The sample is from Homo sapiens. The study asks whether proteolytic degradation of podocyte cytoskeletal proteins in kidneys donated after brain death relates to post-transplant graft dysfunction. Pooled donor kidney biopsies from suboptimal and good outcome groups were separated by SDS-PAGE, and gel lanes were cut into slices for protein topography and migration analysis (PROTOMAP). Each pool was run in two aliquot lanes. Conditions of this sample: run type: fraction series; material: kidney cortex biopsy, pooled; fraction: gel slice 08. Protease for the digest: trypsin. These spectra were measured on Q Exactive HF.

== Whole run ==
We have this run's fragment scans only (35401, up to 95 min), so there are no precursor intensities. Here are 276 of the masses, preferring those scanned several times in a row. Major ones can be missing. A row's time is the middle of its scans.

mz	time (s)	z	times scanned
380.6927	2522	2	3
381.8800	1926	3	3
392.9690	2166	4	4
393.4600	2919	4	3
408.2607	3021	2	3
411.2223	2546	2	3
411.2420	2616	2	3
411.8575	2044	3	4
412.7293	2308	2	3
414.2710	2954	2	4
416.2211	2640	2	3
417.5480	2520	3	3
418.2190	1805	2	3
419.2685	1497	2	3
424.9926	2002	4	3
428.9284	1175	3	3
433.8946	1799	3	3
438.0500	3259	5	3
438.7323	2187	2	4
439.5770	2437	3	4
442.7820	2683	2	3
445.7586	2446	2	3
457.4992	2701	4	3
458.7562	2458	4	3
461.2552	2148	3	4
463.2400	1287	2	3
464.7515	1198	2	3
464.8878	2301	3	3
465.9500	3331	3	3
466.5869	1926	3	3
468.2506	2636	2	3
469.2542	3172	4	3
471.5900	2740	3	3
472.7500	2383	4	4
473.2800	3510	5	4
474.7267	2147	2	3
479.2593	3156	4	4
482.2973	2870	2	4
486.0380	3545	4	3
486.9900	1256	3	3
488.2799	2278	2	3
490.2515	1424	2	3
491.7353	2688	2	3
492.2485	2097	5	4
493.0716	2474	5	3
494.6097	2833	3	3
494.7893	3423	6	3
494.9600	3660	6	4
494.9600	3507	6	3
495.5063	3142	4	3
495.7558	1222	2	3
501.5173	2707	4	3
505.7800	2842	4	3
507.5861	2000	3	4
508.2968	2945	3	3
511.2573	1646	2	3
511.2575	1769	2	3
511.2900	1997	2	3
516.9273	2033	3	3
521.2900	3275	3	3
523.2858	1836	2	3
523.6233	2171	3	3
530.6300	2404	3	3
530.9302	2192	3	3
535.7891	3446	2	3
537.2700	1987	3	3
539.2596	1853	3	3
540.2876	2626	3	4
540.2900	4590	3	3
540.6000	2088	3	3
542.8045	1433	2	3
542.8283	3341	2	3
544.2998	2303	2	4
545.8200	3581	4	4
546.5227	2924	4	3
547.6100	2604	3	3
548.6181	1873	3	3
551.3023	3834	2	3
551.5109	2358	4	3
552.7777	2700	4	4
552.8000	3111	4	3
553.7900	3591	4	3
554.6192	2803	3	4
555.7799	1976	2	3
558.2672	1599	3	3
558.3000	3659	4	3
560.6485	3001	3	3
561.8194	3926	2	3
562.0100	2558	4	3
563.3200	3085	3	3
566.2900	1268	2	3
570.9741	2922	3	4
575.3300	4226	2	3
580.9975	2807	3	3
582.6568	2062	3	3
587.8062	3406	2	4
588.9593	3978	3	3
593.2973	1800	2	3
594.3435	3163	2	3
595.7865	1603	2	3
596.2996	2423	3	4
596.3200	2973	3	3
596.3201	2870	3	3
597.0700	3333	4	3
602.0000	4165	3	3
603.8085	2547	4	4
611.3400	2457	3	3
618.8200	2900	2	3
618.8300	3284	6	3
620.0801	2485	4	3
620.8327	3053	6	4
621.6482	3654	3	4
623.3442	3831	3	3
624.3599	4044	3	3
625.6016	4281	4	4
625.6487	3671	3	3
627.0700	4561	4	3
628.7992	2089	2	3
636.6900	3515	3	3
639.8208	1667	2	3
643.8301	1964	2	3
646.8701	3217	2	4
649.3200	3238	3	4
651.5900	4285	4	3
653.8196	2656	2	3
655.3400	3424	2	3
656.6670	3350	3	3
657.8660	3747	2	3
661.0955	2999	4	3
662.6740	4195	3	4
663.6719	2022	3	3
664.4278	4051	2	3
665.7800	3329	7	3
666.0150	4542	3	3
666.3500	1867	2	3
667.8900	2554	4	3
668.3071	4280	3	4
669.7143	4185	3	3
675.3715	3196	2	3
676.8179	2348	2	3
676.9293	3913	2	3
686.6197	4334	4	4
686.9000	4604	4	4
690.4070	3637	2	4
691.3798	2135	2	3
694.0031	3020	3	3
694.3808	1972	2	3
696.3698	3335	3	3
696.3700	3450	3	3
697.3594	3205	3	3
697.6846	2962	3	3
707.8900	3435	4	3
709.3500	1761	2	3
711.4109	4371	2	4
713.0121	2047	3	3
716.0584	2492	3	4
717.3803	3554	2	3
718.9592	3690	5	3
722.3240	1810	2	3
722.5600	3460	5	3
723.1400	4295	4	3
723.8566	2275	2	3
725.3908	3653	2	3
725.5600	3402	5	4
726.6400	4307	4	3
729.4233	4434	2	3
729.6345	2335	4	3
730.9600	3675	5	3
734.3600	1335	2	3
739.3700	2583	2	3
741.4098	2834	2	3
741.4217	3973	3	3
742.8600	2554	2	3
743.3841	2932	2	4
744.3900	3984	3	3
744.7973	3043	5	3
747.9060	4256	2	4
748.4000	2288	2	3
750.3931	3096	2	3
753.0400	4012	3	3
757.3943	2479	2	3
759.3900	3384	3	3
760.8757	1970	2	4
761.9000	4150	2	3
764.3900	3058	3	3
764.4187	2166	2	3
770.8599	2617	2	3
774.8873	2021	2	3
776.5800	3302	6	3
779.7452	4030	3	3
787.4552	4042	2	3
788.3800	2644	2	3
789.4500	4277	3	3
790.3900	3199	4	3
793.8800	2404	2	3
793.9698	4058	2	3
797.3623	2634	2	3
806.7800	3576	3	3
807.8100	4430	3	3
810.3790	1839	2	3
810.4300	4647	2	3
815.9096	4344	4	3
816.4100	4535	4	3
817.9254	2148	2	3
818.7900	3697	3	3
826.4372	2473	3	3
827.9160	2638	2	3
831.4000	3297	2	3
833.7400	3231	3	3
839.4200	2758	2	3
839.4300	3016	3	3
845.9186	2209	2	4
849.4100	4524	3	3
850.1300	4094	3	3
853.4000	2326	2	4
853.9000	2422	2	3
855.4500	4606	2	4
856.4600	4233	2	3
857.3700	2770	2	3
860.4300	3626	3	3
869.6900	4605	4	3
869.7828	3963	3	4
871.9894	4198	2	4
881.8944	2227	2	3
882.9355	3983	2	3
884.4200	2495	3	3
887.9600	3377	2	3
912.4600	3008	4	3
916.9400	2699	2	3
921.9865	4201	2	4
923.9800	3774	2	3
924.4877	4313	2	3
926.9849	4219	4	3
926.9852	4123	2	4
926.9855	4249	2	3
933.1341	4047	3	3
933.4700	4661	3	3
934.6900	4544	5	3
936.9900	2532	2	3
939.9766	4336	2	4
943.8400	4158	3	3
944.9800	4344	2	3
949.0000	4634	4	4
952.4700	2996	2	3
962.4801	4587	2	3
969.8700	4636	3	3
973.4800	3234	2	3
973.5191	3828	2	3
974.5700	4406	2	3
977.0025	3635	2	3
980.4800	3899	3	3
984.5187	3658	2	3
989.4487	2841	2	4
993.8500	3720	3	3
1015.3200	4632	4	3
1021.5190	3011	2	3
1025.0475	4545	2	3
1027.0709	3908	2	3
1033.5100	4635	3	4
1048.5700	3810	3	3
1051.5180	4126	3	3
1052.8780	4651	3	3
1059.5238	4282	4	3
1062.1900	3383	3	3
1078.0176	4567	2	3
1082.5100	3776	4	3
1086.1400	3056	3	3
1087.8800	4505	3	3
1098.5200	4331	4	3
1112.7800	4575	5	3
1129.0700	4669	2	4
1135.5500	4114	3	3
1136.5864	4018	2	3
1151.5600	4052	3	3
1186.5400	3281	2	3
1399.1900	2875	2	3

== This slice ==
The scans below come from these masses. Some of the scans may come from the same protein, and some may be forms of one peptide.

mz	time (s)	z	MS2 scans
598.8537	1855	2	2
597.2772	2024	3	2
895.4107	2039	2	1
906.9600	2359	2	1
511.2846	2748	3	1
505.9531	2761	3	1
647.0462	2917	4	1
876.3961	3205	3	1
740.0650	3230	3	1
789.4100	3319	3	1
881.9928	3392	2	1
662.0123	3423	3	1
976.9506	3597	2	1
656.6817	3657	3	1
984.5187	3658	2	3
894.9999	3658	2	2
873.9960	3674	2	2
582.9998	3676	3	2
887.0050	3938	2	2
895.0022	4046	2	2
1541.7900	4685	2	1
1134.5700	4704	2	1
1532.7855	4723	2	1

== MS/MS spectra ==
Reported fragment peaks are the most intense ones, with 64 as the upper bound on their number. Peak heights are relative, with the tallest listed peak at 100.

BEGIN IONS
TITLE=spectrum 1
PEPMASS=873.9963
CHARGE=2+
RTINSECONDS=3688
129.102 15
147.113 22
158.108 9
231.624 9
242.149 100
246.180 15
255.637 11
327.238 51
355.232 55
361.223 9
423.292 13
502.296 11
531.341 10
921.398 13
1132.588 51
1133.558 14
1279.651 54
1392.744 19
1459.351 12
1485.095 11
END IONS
Labelled peaks: [(242.149, "b3"), (355.232, "b4"), (1279.651, "y11"), (1132.588, "y10"), (327.238, "a4"), (147.113, "y1"), (1392.744, "y12"), (246.180, "y2"), (129.102, "y1-H2O")]
Best candidate: AGLILFGNDDKMLLVK, highly likely

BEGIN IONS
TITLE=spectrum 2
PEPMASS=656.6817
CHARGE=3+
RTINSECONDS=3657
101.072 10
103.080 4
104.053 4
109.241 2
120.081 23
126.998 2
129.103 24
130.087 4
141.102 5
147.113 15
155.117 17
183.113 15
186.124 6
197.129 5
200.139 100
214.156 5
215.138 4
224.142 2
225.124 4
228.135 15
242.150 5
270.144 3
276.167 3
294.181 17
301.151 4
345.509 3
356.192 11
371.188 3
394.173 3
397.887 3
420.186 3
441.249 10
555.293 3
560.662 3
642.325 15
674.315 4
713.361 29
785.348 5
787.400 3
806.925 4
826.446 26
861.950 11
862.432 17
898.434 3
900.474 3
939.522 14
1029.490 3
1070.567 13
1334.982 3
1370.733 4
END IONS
Labelled peaks: [(200.139, "a2"), (713.361, "y6"), (826.446, "y7"), (129.103, "y1-H2O"), (120.081, "imm(F)"), (294.181, "y2"), (862.432, "y15-NH3²⁺"), (147.113, "y1"), (642.325, "y5"), (228.135, "b2"), (939.522, "y8"), (1070.567, "y9"), (861.950, "y15-H2O²⁺"), (356.192, "b3"), (101.072, "imm(Q)"), (441.249, "y3"), (186.124, "internal-GK"), (242.150, "internal-IQ"), (214.156, "internal-IQ-CO"), (130.087, "y1-NH3"), (104.053, "imm(M)"), (806.925, "y14²⁺"), (301.151, "internal-DGK"), (555.293, "y4"), (420.186, "internal-ASNF")]
Best candidate: NIQLEDGKMILASNFFK, almost certain

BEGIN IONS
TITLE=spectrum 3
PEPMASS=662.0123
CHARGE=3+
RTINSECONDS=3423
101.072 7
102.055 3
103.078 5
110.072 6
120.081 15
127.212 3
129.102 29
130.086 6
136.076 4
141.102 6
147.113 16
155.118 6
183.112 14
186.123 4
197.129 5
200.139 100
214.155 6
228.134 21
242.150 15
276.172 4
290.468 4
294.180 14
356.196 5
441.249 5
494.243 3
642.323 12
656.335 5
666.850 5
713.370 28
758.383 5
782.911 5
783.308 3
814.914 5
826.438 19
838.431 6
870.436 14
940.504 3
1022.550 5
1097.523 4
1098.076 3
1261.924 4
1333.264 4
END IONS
Against scan 2, the neutral mass is about 15.99 Da heavier. Shared peaks include scan 2's b2, b3, y1, y2, y3, y5, y6 and y7. Moved by the same mass, divided by the ion's charge: scan 2's y14²⁺ to 814.914.
Labelled peaks: [(200.139, "a2"), (129.102, "y1-H2O"), (713.370, "y6"), (228.134, "b2"), (826.438, "y7"), (147.113, "y1"), (242.150, "internal-IQ"), (120.081, "imm(F)"), (870.436, "y15-NH3²⁺"), (294.180, "y2"), (642.323, "y5"), (101.072, "imm(Q)"), (130.086, "y1-NH3"), (214.155, "internal-IQ-CO"), (356.196, "b3"), (441.249, "y3"), (656.335, "p-NH3³⁺"), (758.383, "y13²⁺"), (814.914, "y14²⁺"), (276.172, "y2-H2O"), (186.123, "internal-GK"), (102.055, "imm(E)")]
Best candidate: NIQLEDGKM(+15.99)ILASNFFK, almost certain

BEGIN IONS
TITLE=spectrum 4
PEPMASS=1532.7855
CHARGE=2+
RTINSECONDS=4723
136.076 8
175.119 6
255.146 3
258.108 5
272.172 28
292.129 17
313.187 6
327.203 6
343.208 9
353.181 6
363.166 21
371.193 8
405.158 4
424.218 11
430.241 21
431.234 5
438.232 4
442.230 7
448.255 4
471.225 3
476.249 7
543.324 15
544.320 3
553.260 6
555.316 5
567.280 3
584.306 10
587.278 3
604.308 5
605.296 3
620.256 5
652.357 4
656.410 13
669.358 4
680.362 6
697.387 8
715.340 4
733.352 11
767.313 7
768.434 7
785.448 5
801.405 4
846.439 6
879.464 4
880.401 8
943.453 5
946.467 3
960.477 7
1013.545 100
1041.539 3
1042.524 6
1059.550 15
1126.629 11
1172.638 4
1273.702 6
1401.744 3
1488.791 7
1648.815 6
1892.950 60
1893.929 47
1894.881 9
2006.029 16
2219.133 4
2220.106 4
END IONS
Labelled peaks: [(1013.545, "y9"), (1892.950, "y16"), (272.172, "y2"), (430.241, "y4"), (363.166, "b3"), (292.129, "b2"), (2006.029, "y17"), (1059.550, "b10"), (543.324, "y5"), (656.410, "y6"), (1126.629, "y10"), (733.352, "b7"), (343.208, "y3"), (136.076, "imm(Y)"), (371.193, "internal-LGAE"), (476.249, "b4"), (768.434, "y7-NH3"), (960.477, "b9"), (1488.791, "y13"), (175.119, "y1"), (1273.702, "y11"), (313.187, "internal-QAL"), (846.439, "b8"), (1042.524, "b10-NH3"), (327.203, "internal-LNV"), (1648.815, "y14"), (785.448, "y7"), (943.453, "b9-NH3"), (604.308, "b6"), (258.108, "internal-GAE"), (1172.638, "b11"), (405.158, "internal-PFC(+57.02)"), (715.340, "b7-H2O"), (448.255, "a4"), (2219.133, "y19"), (255.146, "y2-NH3"), (471.225, "internal-IPME"), (587.278, "b6-NH3"), (1041.539, "b10-H2O"), (1401.744, "y12")]
Best candidate: YQALGAELNVLPFC(+57.02)SQFIPMEIISAPR, almost certain

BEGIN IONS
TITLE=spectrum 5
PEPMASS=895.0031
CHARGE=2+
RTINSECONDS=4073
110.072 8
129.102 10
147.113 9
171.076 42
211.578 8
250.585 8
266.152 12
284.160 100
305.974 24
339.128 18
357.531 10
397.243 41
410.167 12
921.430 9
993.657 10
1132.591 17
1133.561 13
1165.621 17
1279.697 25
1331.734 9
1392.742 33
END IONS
Labelled peaks: [(284.160, "b3"), (171.076, "b2"), (397.243, "b4"), (1392.742, "y12"), (1279.697, "y11"), (1132.591, "y10"), (266.152, "b3-H2O"), (129.102, "y1-H2O"), (147.113, "y1")]
Best candidate: (+42.01)-AGLILFGNDDKMLLVK, about even

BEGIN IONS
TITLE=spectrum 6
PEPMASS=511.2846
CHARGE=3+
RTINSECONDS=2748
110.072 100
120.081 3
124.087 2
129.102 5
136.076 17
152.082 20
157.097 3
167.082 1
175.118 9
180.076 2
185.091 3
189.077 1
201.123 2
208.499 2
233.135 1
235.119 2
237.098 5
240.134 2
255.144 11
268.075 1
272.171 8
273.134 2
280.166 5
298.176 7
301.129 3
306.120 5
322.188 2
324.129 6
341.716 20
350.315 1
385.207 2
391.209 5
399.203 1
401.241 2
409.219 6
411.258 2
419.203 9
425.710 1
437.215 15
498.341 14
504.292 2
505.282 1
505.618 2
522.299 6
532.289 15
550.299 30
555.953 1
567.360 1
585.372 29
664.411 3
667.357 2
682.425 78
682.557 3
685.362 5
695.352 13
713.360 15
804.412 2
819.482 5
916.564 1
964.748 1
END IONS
Labelled peaks: [(110.072, "imm(H)"), (682.425, "y6"), (550.299, "b5"), (585.372, "y5"), (341.716, "y6²⁺"), (152.082, "a1"), (136.076, "imm(Y)"), (532.289, "b5-H2O"), (713.360, "b6"), (437.215, "b4"), (498.341, "y4"), (695.352, "b6-H2O"), (255.144, "y2-NH3"), (175.118, "y1"), (419.203, "b4-H2O"), (272.171, "y2"), (298.176, "internal-PSL"), (409.219, "a4"), (324.129, "b3"), (522.299, "a5"), (685.362, "a6"), (819.482, "y7"), (237.098, "b2"), (306.120, "b3-H2O"), (280.166, "internal-PSL-H2O"), (157.097, "internal-PS-CO"), (664.411, "y6-H2O"), (185.091, "internal-PS"), (301.129, "internal-YH"), (180.076, "b1"), (401.241, "y7-H2O²⁺"), (273.134, "internal-YH-CO"), (201.123, "internal-SI"), (235.119, "internal-HP"), (505.618, "p-H2O³⁺ iso1"), (411.258, "internal-PSLL"), (425.710, "b7²⁺"), (167.082, "internal-PS-H2O"), (505.282, "p-H2O³⁺"), (567.360, "y5-H2O")]
Best candidate: (+42.01)-HGSIIYHPSLLPR, more likely than not; (+42.01)-HGSIIYHPSILPR, less likely
These differ only by I and L, which have the same mass.

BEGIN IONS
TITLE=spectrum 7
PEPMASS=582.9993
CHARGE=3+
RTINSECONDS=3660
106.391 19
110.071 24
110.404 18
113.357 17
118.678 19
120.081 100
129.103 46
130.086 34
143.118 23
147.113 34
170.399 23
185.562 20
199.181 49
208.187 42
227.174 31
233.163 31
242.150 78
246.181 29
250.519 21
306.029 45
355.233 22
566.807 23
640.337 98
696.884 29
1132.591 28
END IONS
The same neutral mass as scan 1, in a different charge state and at about the same time. Recurring here: that scan's b3, b4, y1, y2 and y10.
Labelled peaks: [(120.081, "imm(F)"), (640.337, "y11²⁺"), (242.150, "b3"), (199.181, "internal-LI-CO"), (129.103, "y1-H2O"), (147.113, "y1"), (130.086, "y1-NH3"), (227.174, "internal-LI"), (696.884, "y12²⁺"), (246.181, "y2"), (1132.591, "y10"), (566.807, "y10²⁺"), (355.233, "b4")]
Best candidate: AGLILFGNDDKMLLVK, highly likely

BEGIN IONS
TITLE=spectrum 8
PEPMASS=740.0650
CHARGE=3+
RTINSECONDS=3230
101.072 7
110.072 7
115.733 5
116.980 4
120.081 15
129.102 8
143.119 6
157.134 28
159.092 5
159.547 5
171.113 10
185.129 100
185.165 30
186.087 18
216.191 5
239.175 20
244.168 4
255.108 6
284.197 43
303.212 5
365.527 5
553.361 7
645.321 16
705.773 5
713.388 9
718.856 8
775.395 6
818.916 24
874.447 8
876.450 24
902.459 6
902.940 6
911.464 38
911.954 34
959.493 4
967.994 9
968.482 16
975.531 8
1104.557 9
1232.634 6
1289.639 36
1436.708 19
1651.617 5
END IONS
Labelled peaks: [(185.129, "b2"), (284.197, "b3"), (911.464, "y15²⁺"), (1289.639, "y10"), (157.134, "a2"), (818.916, "y13²⁺"), (876.450, "y6"), (1436.708, "y11"), (186.087, "internal-GQ"), (645.321, "y10²⁺"), (120.081, "imm(F)"), (171.113, "internal-AV"), (1104.557, "y8"), (967.994, "y16²⁺"), (713.388, "y5"), (129.102, "y1-H2O"), (718.856, "y11²⁺"), (874.447, "y14-NH3²⁺"), (975.531, "y7"), (110.072, "imm(H)"), (101.072, "imm(Q)"), (553.361, "y4"), (775.395, "y12²⁺"), (902.459, "y15-H2O²⁺"), (143.119, "internal-AV-CO"), (902.940, "y15-NH3²⁺"), (1232.634, "y9"), (303.212, "y2"), (959.493, "y16-NH3²⁺")]
Best candidate: IAVIGQSLFGQEVYC(+57.02)HLRK, almost certain

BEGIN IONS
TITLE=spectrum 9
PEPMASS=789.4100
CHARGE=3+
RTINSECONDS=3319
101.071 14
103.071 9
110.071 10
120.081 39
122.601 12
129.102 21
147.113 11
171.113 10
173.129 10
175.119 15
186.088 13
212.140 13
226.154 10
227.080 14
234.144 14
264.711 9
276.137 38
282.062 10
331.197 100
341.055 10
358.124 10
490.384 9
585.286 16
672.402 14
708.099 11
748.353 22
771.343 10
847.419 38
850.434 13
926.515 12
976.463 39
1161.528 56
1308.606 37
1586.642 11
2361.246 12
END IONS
Labelled peaks: [(1161.528, "y9"), (120.081, "imm(F)"), (976.463, "y7"), (276.137, "b2"), (847.419, "y6"), (1308.606, "y10"), (748.353, "y5"), (585.286, "y4"), (175.119, "y1"), (672.402, "b6"), (101.071, "imm(Q)"), (186.088, "internal-GQ"), (212.140, "b2-CH4SO"), (926.515, "b9-H2O"), (171.113, "internal-AV"), (110.071, "imm(H)")]
Best candidate: M(+15.99)KIAVIGQSLFGQEVYC(+57.02)HLR via the M+1 peak, highly likely

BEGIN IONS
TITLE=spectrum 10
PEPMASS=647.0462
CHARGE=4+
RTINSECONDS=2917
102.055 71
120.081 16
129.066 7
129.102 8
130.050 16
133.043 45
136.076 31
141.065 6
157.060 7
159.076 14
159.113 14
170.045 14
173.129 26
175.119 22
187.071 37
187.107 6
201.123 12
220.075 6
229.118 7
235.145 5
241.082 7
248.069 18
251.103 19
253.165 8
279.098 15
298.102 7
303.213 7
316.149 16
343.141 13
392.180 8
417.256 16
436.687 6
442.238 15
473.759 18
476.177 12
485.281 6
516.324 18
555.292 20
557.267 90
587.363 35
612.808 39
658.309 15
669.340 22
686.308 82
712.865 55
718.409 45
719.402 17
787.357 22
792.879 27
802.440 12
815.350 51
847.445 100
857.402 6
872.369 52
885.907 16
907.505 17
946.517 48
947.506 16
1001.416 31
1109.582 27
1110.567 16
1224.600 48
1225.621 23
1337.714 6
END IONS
Labelled peaks: [(847.445, "y7"), (557.267, "b5"), (686.308, "b6"), (102.055, "imm(E)"), (712.865, "y12²⁺"), (872.369, "b8"), (815.350, "b7"), (1224.600, "y10"), (946.517, "y8"), (133.043, "imm(C(cam))"), (718.409, "y6"), (612.808, "y10²⁺"), (187.071, "internal-EG"), (587.363, "y5"), (1001.416, "b9"), (136.076, "imm(Y)"), (1109.582, "y9"), (792.879, "y13²⁺"), (173.129, "internal-SI-CO"), (787.357, "a7"), (175.119, "y1"), (669.340, "y11²⁺"), (555.292, "y9²⁺"), (251.103, "internal-DY-CO"), (473.759, "y8²⁺"), (516.324, "y4"), (248.069, "internal-C(+57.02)S"), (417.256, "y3"), (885.907, "y15²⁺"), (316.149, "internal-SID"), (442.238, "b4"), (279.098, "internal-DY"), (159.076, "internal-EG-CO"), (476.177, "internal-C(+57.02)SID"), (201.123, "internal-SI"), (392.180, "internal-IDY"), (253.165, "b2-NH3"), (303.213, "y2"), (229.118, "internal-ID"), (220.075, "internal-C(+57.02)S-CO"), (436.687, "b8²⁺"), (857.402, "y14²⁺")]
Best candidate: LRGDDEEGEC(+57.02)SIDYVEMAVNKR, almost certain

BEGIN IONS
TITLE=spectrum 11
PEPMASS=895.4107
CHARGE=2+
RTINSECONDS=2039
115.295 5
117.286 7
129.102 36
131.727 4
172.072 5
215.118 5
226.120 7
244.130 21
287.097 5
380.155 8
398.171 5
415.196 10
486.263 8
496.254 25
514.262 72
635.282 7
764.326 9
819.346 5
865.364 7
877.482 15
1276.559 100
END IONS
Labelled peaks: [(1276.559, "y11"), (514.262, "b5"), (129.102, "y1-H2O"), (496.254, "b5-H2O"), (244.130, "internal-DK"), (415.196, "b4"), (764.326, "y6"), (486.263, "a5"), (226.120, "internal-PGA"), (635.282, "y5"), (865.364, "y7"), (172.072, "b2"), (287.097, "b3"), (398.171, "b4-NH3")]
Best candidate: GNDKVPGAWTEAC(+57.02)EQK, highly likely

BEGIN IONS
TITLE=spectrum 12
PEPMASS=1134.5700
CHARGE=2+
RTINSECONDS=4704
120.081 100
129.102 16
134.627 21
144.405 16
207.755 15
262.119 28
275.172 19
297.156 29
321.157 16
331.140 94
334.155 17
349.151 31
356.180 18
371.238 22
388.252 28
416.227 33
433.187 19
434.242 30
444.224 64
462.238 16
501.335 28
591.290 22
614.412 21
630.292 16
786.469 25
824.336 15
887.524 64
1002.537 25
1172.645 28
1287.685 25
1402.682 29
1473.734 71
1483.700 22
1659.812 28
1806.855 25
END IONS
Labelled peaks: [(120.081, "imm(F)"), (331.140, "b4-H2O"), (1473.734, "y14"), (887.524, "y8"), (444.224, "b5-H2O"), (349.151, "b4"), (1402.682, "y13"), (388.252, "y3"), (262.119, "b3"), (1172.645, "y11"), (501.335, "y4"), (1659.812, "y15"), (786.469, "y7"), (1002.537, "y9"), (1806.855, "y16"), (1287.685, "y12"), (591.290, "b6-H2O"), (614.412, "y5"), (275.172, "y2"), (334.155, "internal-FW"), (462.238, "b5"), (129.102, "y1-H2O")]
Best candidate: GGFSIFWADDGLDTGDLLLQK, highly likely

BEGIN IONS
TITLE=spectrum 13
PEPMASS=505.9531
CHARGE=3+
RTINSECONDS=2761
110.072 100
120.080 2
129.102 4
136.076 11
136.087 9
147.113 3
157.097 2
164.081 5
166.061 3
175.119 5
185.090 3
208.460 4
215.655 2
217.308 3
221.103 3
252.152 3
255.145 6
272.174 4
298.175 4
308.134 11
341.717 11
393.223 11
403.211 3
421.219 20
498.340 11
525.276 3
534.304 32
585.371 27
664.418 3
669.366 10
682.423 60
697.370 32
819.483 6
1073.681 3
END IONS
Labelled peaks: [(110.072, "imm(H)"), (682.423, "y6"), (697.370, "b6"), (534.304, "b5"), (585.371, "y5"), (421.219, "b4"), (498.340, "y4"), (136.076, "imm(Y)"), (341.717, "y6²⁺"), (393.223, "a4"), (308.134, "b3"), (669.366, "a6"), (136.087, "a1"), (255.145, "y2-NH3"), (819.483, "y7"), (175.119, "y1"), (164.081, "b1"), (272.174, "y2"), (298.175, "internal-PSL"), (221.103, "b2"), (664.418, "y6-H2O"), (403.211, "b4-H2O"), (185.090, "internal-PS"), (157.097, "internal-PS-CO")]
Best candidate: (+26.02)-HGSIIYHPSLLPR, more likely than not; (+26.02)-HGSIIYHPSILPR, less likely
These differ only by I and L, which have the same mass.

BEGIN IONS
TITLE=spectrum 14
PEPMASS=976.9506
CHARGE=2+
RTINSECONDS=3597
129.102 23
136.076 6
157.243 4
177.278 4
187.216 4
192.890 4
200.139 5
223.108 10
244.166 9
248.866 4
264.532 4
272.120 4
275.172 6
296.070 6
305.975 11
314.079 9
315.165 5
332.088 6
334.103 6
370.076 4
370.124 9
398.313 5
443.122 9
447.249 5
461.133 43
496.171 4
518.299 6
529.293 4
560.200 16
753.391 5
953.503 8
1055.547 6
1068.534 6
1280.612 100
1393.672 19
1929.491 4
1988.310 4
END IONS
Labelled peaks: [(1280.612, "y11"), (461.133, "b3"), (1393.672, "y12"), (560.200, "b4"), (443.122, "b3-H2O"), (314.079, "b2-H2O"), (953.503, "y8"), (332.088, "b2"), (1068.534, "y9"), (136.076, "imm(Y)"), (753.391, "y6")]
Best candidate: (+42.01)-EC(+57.02)EVLPDDTVSTLYNR, about even

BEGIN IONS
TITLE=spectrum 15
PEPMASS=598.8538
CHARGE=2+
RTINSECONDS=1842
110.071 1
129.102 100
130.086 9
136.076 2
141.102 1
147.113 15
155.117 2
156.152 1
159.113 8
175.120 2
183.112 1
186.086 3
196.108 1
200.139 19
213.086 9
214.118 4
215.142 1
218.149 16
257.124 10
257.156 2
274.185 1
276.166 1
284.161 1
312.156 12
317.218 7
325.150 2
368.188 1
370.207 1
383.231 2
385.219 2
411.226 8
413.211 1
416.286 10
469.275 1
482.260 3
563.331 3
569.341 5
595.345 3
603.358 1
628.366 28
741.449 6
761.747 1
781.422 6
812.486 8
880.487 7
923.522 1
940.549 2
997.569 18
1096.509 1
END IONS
Labelled peaks: [(129.102, "y1-H2O"), (628.366, "y6"), (200.139, "b2"), (997.569, "y10"), (218.149, "y2"), (147.113, "y1"), (312.156, "internal-PDV"), (257.124, "internal-GQA"), (416.286, "y4"), (213.086, "internal-PD"), (130.086, "y1-NH3"), (812.486, "y8"), (411.226, "internal-PDVV"), (880.487, "b9"), (317.218, "y3"), (741.449, "y7"), (781.422, "b8"), (569.341, "b6"), (563.331, "y11²⁺"), (186.086, "internal-GQ"), (482.260, "internal-PDVVA"), (940.549, "y9"), (257.156, "b3"), (385.219, "b4"), (183.112, "b2-NH3"), (923.522, "y9-NH3"), (368.188, "b4-NH3"), (370.207, "internal-GQAL"), (276.166, "b6-H2O²⁺")]
Best candidate: AKGQALPDVVAK, almost certain

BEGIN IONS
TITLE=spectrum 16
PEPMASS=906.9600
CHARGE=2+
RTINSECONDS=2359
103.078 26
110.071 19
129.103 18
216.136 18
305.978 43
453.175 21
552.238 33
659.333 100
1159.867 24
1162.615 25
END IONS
Labelled peaks: [(659.333, "y6"), (552.238, "b5"), (1162.615, "y11"), (453.175, "b4"), (110.071, "imm(H)"), (129.103, "y1-H2O")]
Best candidate: EGHEVVGVFTVPDKDGK, highly likely

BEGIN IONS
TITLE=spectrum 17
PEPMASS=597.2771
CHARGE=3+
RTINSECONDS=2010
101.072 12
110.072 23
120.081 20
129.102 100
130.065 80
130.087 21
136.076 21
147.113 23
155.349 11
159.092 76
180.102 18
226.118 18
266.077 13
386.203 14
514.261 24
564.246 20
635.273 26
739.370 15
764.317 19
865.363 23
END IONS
The same neutral mass as scan 11, in a different charge state and at about the same time. The peaks in common include scan 11's b5, y5, y6 and y7.
Labelled peaks: [(129.102, "y1-H2O"), (159.092, "imm(W)"), (635.273, "y5"), (514.261, "b5"), (865.363, "y7"), (147.113, "y1"), (130.087, "y1-NH3"), (564.246, "y4"), (764.317, "y6"), (226.118, "internal-PGA"), (739.370, "b8"), (386.203, "y3-H2O"), (101.072, "imm(Q)")]
Best candidate: GNDKVPGAWTEAC(+57.02)EQK, highly likely

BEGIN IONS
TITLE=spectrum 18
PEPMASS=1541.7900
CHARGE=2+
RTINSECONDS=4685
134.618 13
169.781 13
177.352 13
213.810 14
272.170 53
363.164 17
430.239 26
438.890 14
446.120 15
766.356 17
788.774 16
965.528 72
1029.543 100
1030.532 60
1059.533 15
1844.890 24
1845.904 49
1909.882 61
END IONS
Labelled peaks: [(1029.543, "y9"), (272.170, "y2"), (430.239, "y4"), (363.164, "b3"), (1059.533, "b10")]
Best candidate: YQALGAELNVLPFC(+57.02)SQFIPM(+15.99)EIISAPR via the M+2 peak, less likely; YQALGAELNVLPFC(+57.02)SQ(+0.98)FIPM(+15.99)EIISAPR via the M+1 peak, less likely
The 1 Da shift has two readings: isotope or deamidation.

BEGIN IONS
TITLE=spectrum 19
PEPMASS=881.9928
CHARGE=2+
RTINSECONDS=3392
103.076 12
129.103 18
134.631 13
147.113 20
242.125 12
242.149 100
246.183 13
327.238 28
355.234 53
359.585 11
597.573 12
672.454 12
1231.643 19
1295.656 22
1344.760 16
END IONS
Relative to scan 1, this peptide measures about 15.99 Da heavier. Shared peaks include that scan's b3, b4, y1 and y2. Shifted by that mass: that scan's y11 to 1295.656.
Labelled peaks: [(242.149, "b3"), (355.234, "b4"), (327.238, "a4"), (1295.656, "y11"), (147.113, "y1"), (129.103, "y1-H2O"), (1344.760, "y12-CH4SO"), (246.183, "y2")]
Best candidate: AGLILFGNDDKM(+15.99)LLVK, highly likely

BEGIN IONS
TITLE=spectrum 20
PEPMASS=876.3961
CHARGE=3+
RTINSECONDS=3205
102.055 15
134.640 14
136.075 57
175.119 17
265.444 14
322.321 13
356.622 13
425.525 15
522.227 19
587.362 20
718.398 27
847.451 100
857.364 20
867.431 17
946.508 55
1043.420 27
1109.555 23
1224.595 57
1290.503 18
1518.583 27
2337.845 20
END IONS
Labelled peaks: [(847.451, "y7"), (136.075, "imm(Y)"), (1224.595, "y10"), (946.508, "y8"), (1518.583, "b13"), (1043.420, "b9"), (718.398, "y6"), (1109.555, "y9"), (587.362, "y5"), (857.364, "b7"), (522.227, "b9²⁺"), (1290.503, "b11"), (175.119, "y1"), (102.055, "imm(E)")]
Best candidate: (+42.01)-LRGDDEEGEC(+57.02)SIDYVEMAVNKR, less likely

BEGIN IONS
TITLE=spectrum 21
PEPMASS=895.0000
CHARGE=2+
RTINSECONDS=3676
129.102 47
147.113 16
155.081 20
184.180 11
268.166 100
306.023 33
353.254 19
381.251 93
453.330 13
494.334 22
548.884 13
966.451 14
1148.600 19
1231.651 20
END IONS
Labelled peaks: [(268.166, "b3"), (381.251, "b4"), (129.102, "y1-H2O"), (494.334, "b5"), (155.081, "b2"), (1148.600, "y10"), (353.254, "a4"), (147.113, "y1")]
Best candidate: (+26.02)-AGLILFGNDDKM(+15.99)LLVK, about even

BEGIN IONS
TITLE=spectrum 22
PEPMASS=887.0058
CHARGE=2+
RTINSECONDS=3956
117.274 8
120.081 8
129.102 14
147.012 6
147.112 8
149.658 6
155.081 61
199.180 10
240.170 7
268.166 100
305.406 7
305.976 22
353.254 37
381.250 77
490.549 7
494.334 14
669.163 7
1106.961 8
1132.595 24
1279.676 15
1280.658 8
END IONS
Labelled peaks: [(268.166, "b3"), (381.250, "b4"), (155.081, "b2"), (353.254, "a4"), (1132.595, "y10"), (1279.676, "y11"), (494.334, "b5"), (129.102, "y1-H2O"), (120.081, "imm(F)"), (147.112, "y1"), (240.170, "a3")]
Best candidate: (+26.02)-AGLILFGNDDKMLLVK, about even

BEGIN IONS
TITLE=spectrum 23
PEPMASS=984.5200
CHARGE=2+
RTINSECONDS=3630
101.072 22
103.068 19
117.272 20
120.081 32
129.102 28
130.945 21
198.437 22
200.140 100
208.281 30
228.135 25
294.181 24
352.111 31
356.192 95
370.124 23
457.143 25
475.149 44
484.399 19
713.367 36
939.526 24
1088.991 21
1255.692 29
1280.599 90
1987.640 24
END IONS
Same neutral mass as scan 2, at another charge and at about the same time. The peaks in common include scan 2's b2, b3, y2, y6 and y8.
Labelled peaks: [(200.140, "a2"), (356.192, "b3"), (713.367, "y6"), (120.081, "imm(F)"), (1255.692, "b11"), (129.102, "y1-H2O"), (228.135, "b2"), (294.181, "y2"), (939.526, "y8"), (101.072, "imm(Q)")]
Best candidate: NIQLEDGKMILASNFFK, highly likely

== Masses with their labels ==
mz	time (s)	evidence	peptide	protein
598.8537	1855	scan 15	AKGQALPDVVAK	ALDH1L1
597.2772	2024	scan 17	GNDKVPGAWTEAC(+57.02)EQK	ALDH1L1
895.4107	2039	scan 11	GNDKVPGAWTEAC(+57.02)EQK	ALDH1L1
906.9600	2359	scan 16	EGHEVVGVFTVPDKDGK	ALDH1L1
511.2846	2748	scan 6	(+42.01)-HGSIIYHPSLLPR (I or L uncertain)	ALDH1L1 (or a close relative)
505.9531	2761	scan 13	(+26.02)-HGSIIYHPSLLPR (I or L uncertain)	ALDH1L1 (or a close relative)
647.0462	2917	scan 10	LRGDDEEGEC(+57.02)SIDYVEMAVNKR	ALDH1L1
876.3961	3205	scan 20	(+42.01)-LRGDDEEGEC(+57.02)SIDYVEMAVNKR (only a guess)	ALDH1L1, if the peptide is right
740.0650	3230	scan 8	IAVIGQSLFGQEVYC(+57.02)HLRK	ALDH1L1
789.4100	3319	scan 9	M(+15.99)KIAVIGQSLFGQEVYC(+57.02)HLR via the M+1 peak	ALDH1L1
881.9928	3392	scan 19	AGLILFGNDDKM(+15.99)LLVK	ALDH1L1
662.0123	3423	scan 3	NIQLEDGKM(+15.99)ILASNFFK	ALDH1L1
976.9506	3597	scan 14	(+42.01)-EC(+57.02)EVLPDDTVSTLYNR (only a guess)	ALDH1L1, if the peptide is right
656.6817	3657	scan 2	NIQLEDGKMILASNFFK	ALDH1L1
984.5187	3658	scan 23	NIQLEDGKMILASNFFK	ALDH1L1
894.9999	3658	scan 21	(+26.02)-AGLILFGNDDKM(+15.99)LLVK (only a guess)	ALDH1L1, if the peptide is right
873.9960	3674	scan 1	AGLILFGNDDKMLLVK	ALDH1L1
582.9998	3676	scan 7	AGLILFGNDDKMLLVK	ALDH1L1
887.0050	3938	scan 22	(+26.02)-AGLILFGNDDKMLLVK (only a guess)	ALDH1L1, if the peptide is right
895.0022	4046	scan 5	(+42.01)-AGLILFGNDDKMLLVK (only a guess)	ALDH1L1, if the peptide is right
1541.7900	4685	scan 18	YQALGAELNVLPFC(+57.02)SQFIPM(+15.99)EIISAPR via the M+2 peak (only a guess)	ALDH1L1, if the peptide is right
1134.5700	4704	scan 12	GGFSIFWADDGLDTGDLLLQK	ALDH1L1
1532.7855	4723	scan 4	YQALGAELNVLPFC(+57.02)SQFIPMEIISAPR	ALDH1L1

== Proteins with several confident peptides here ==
- Scans 1, 2, 3, 4, 6, 7, 8, 9, 10, 11, 12, 13, 15, 16, 17, 19 and 23: 11 peptides of Cytosolic 10-formyltetrahydrofolate dehydrogenase (ALDH1L1, O75891). These scans cover residues 1-38, 61-112, 130-150, 226-241, 275-307 and 395-416 of its 902 residues. 1 of the peptides could also come from a close relative. Scans 5, 14, 18, 20, 21 and 22 may belong here too.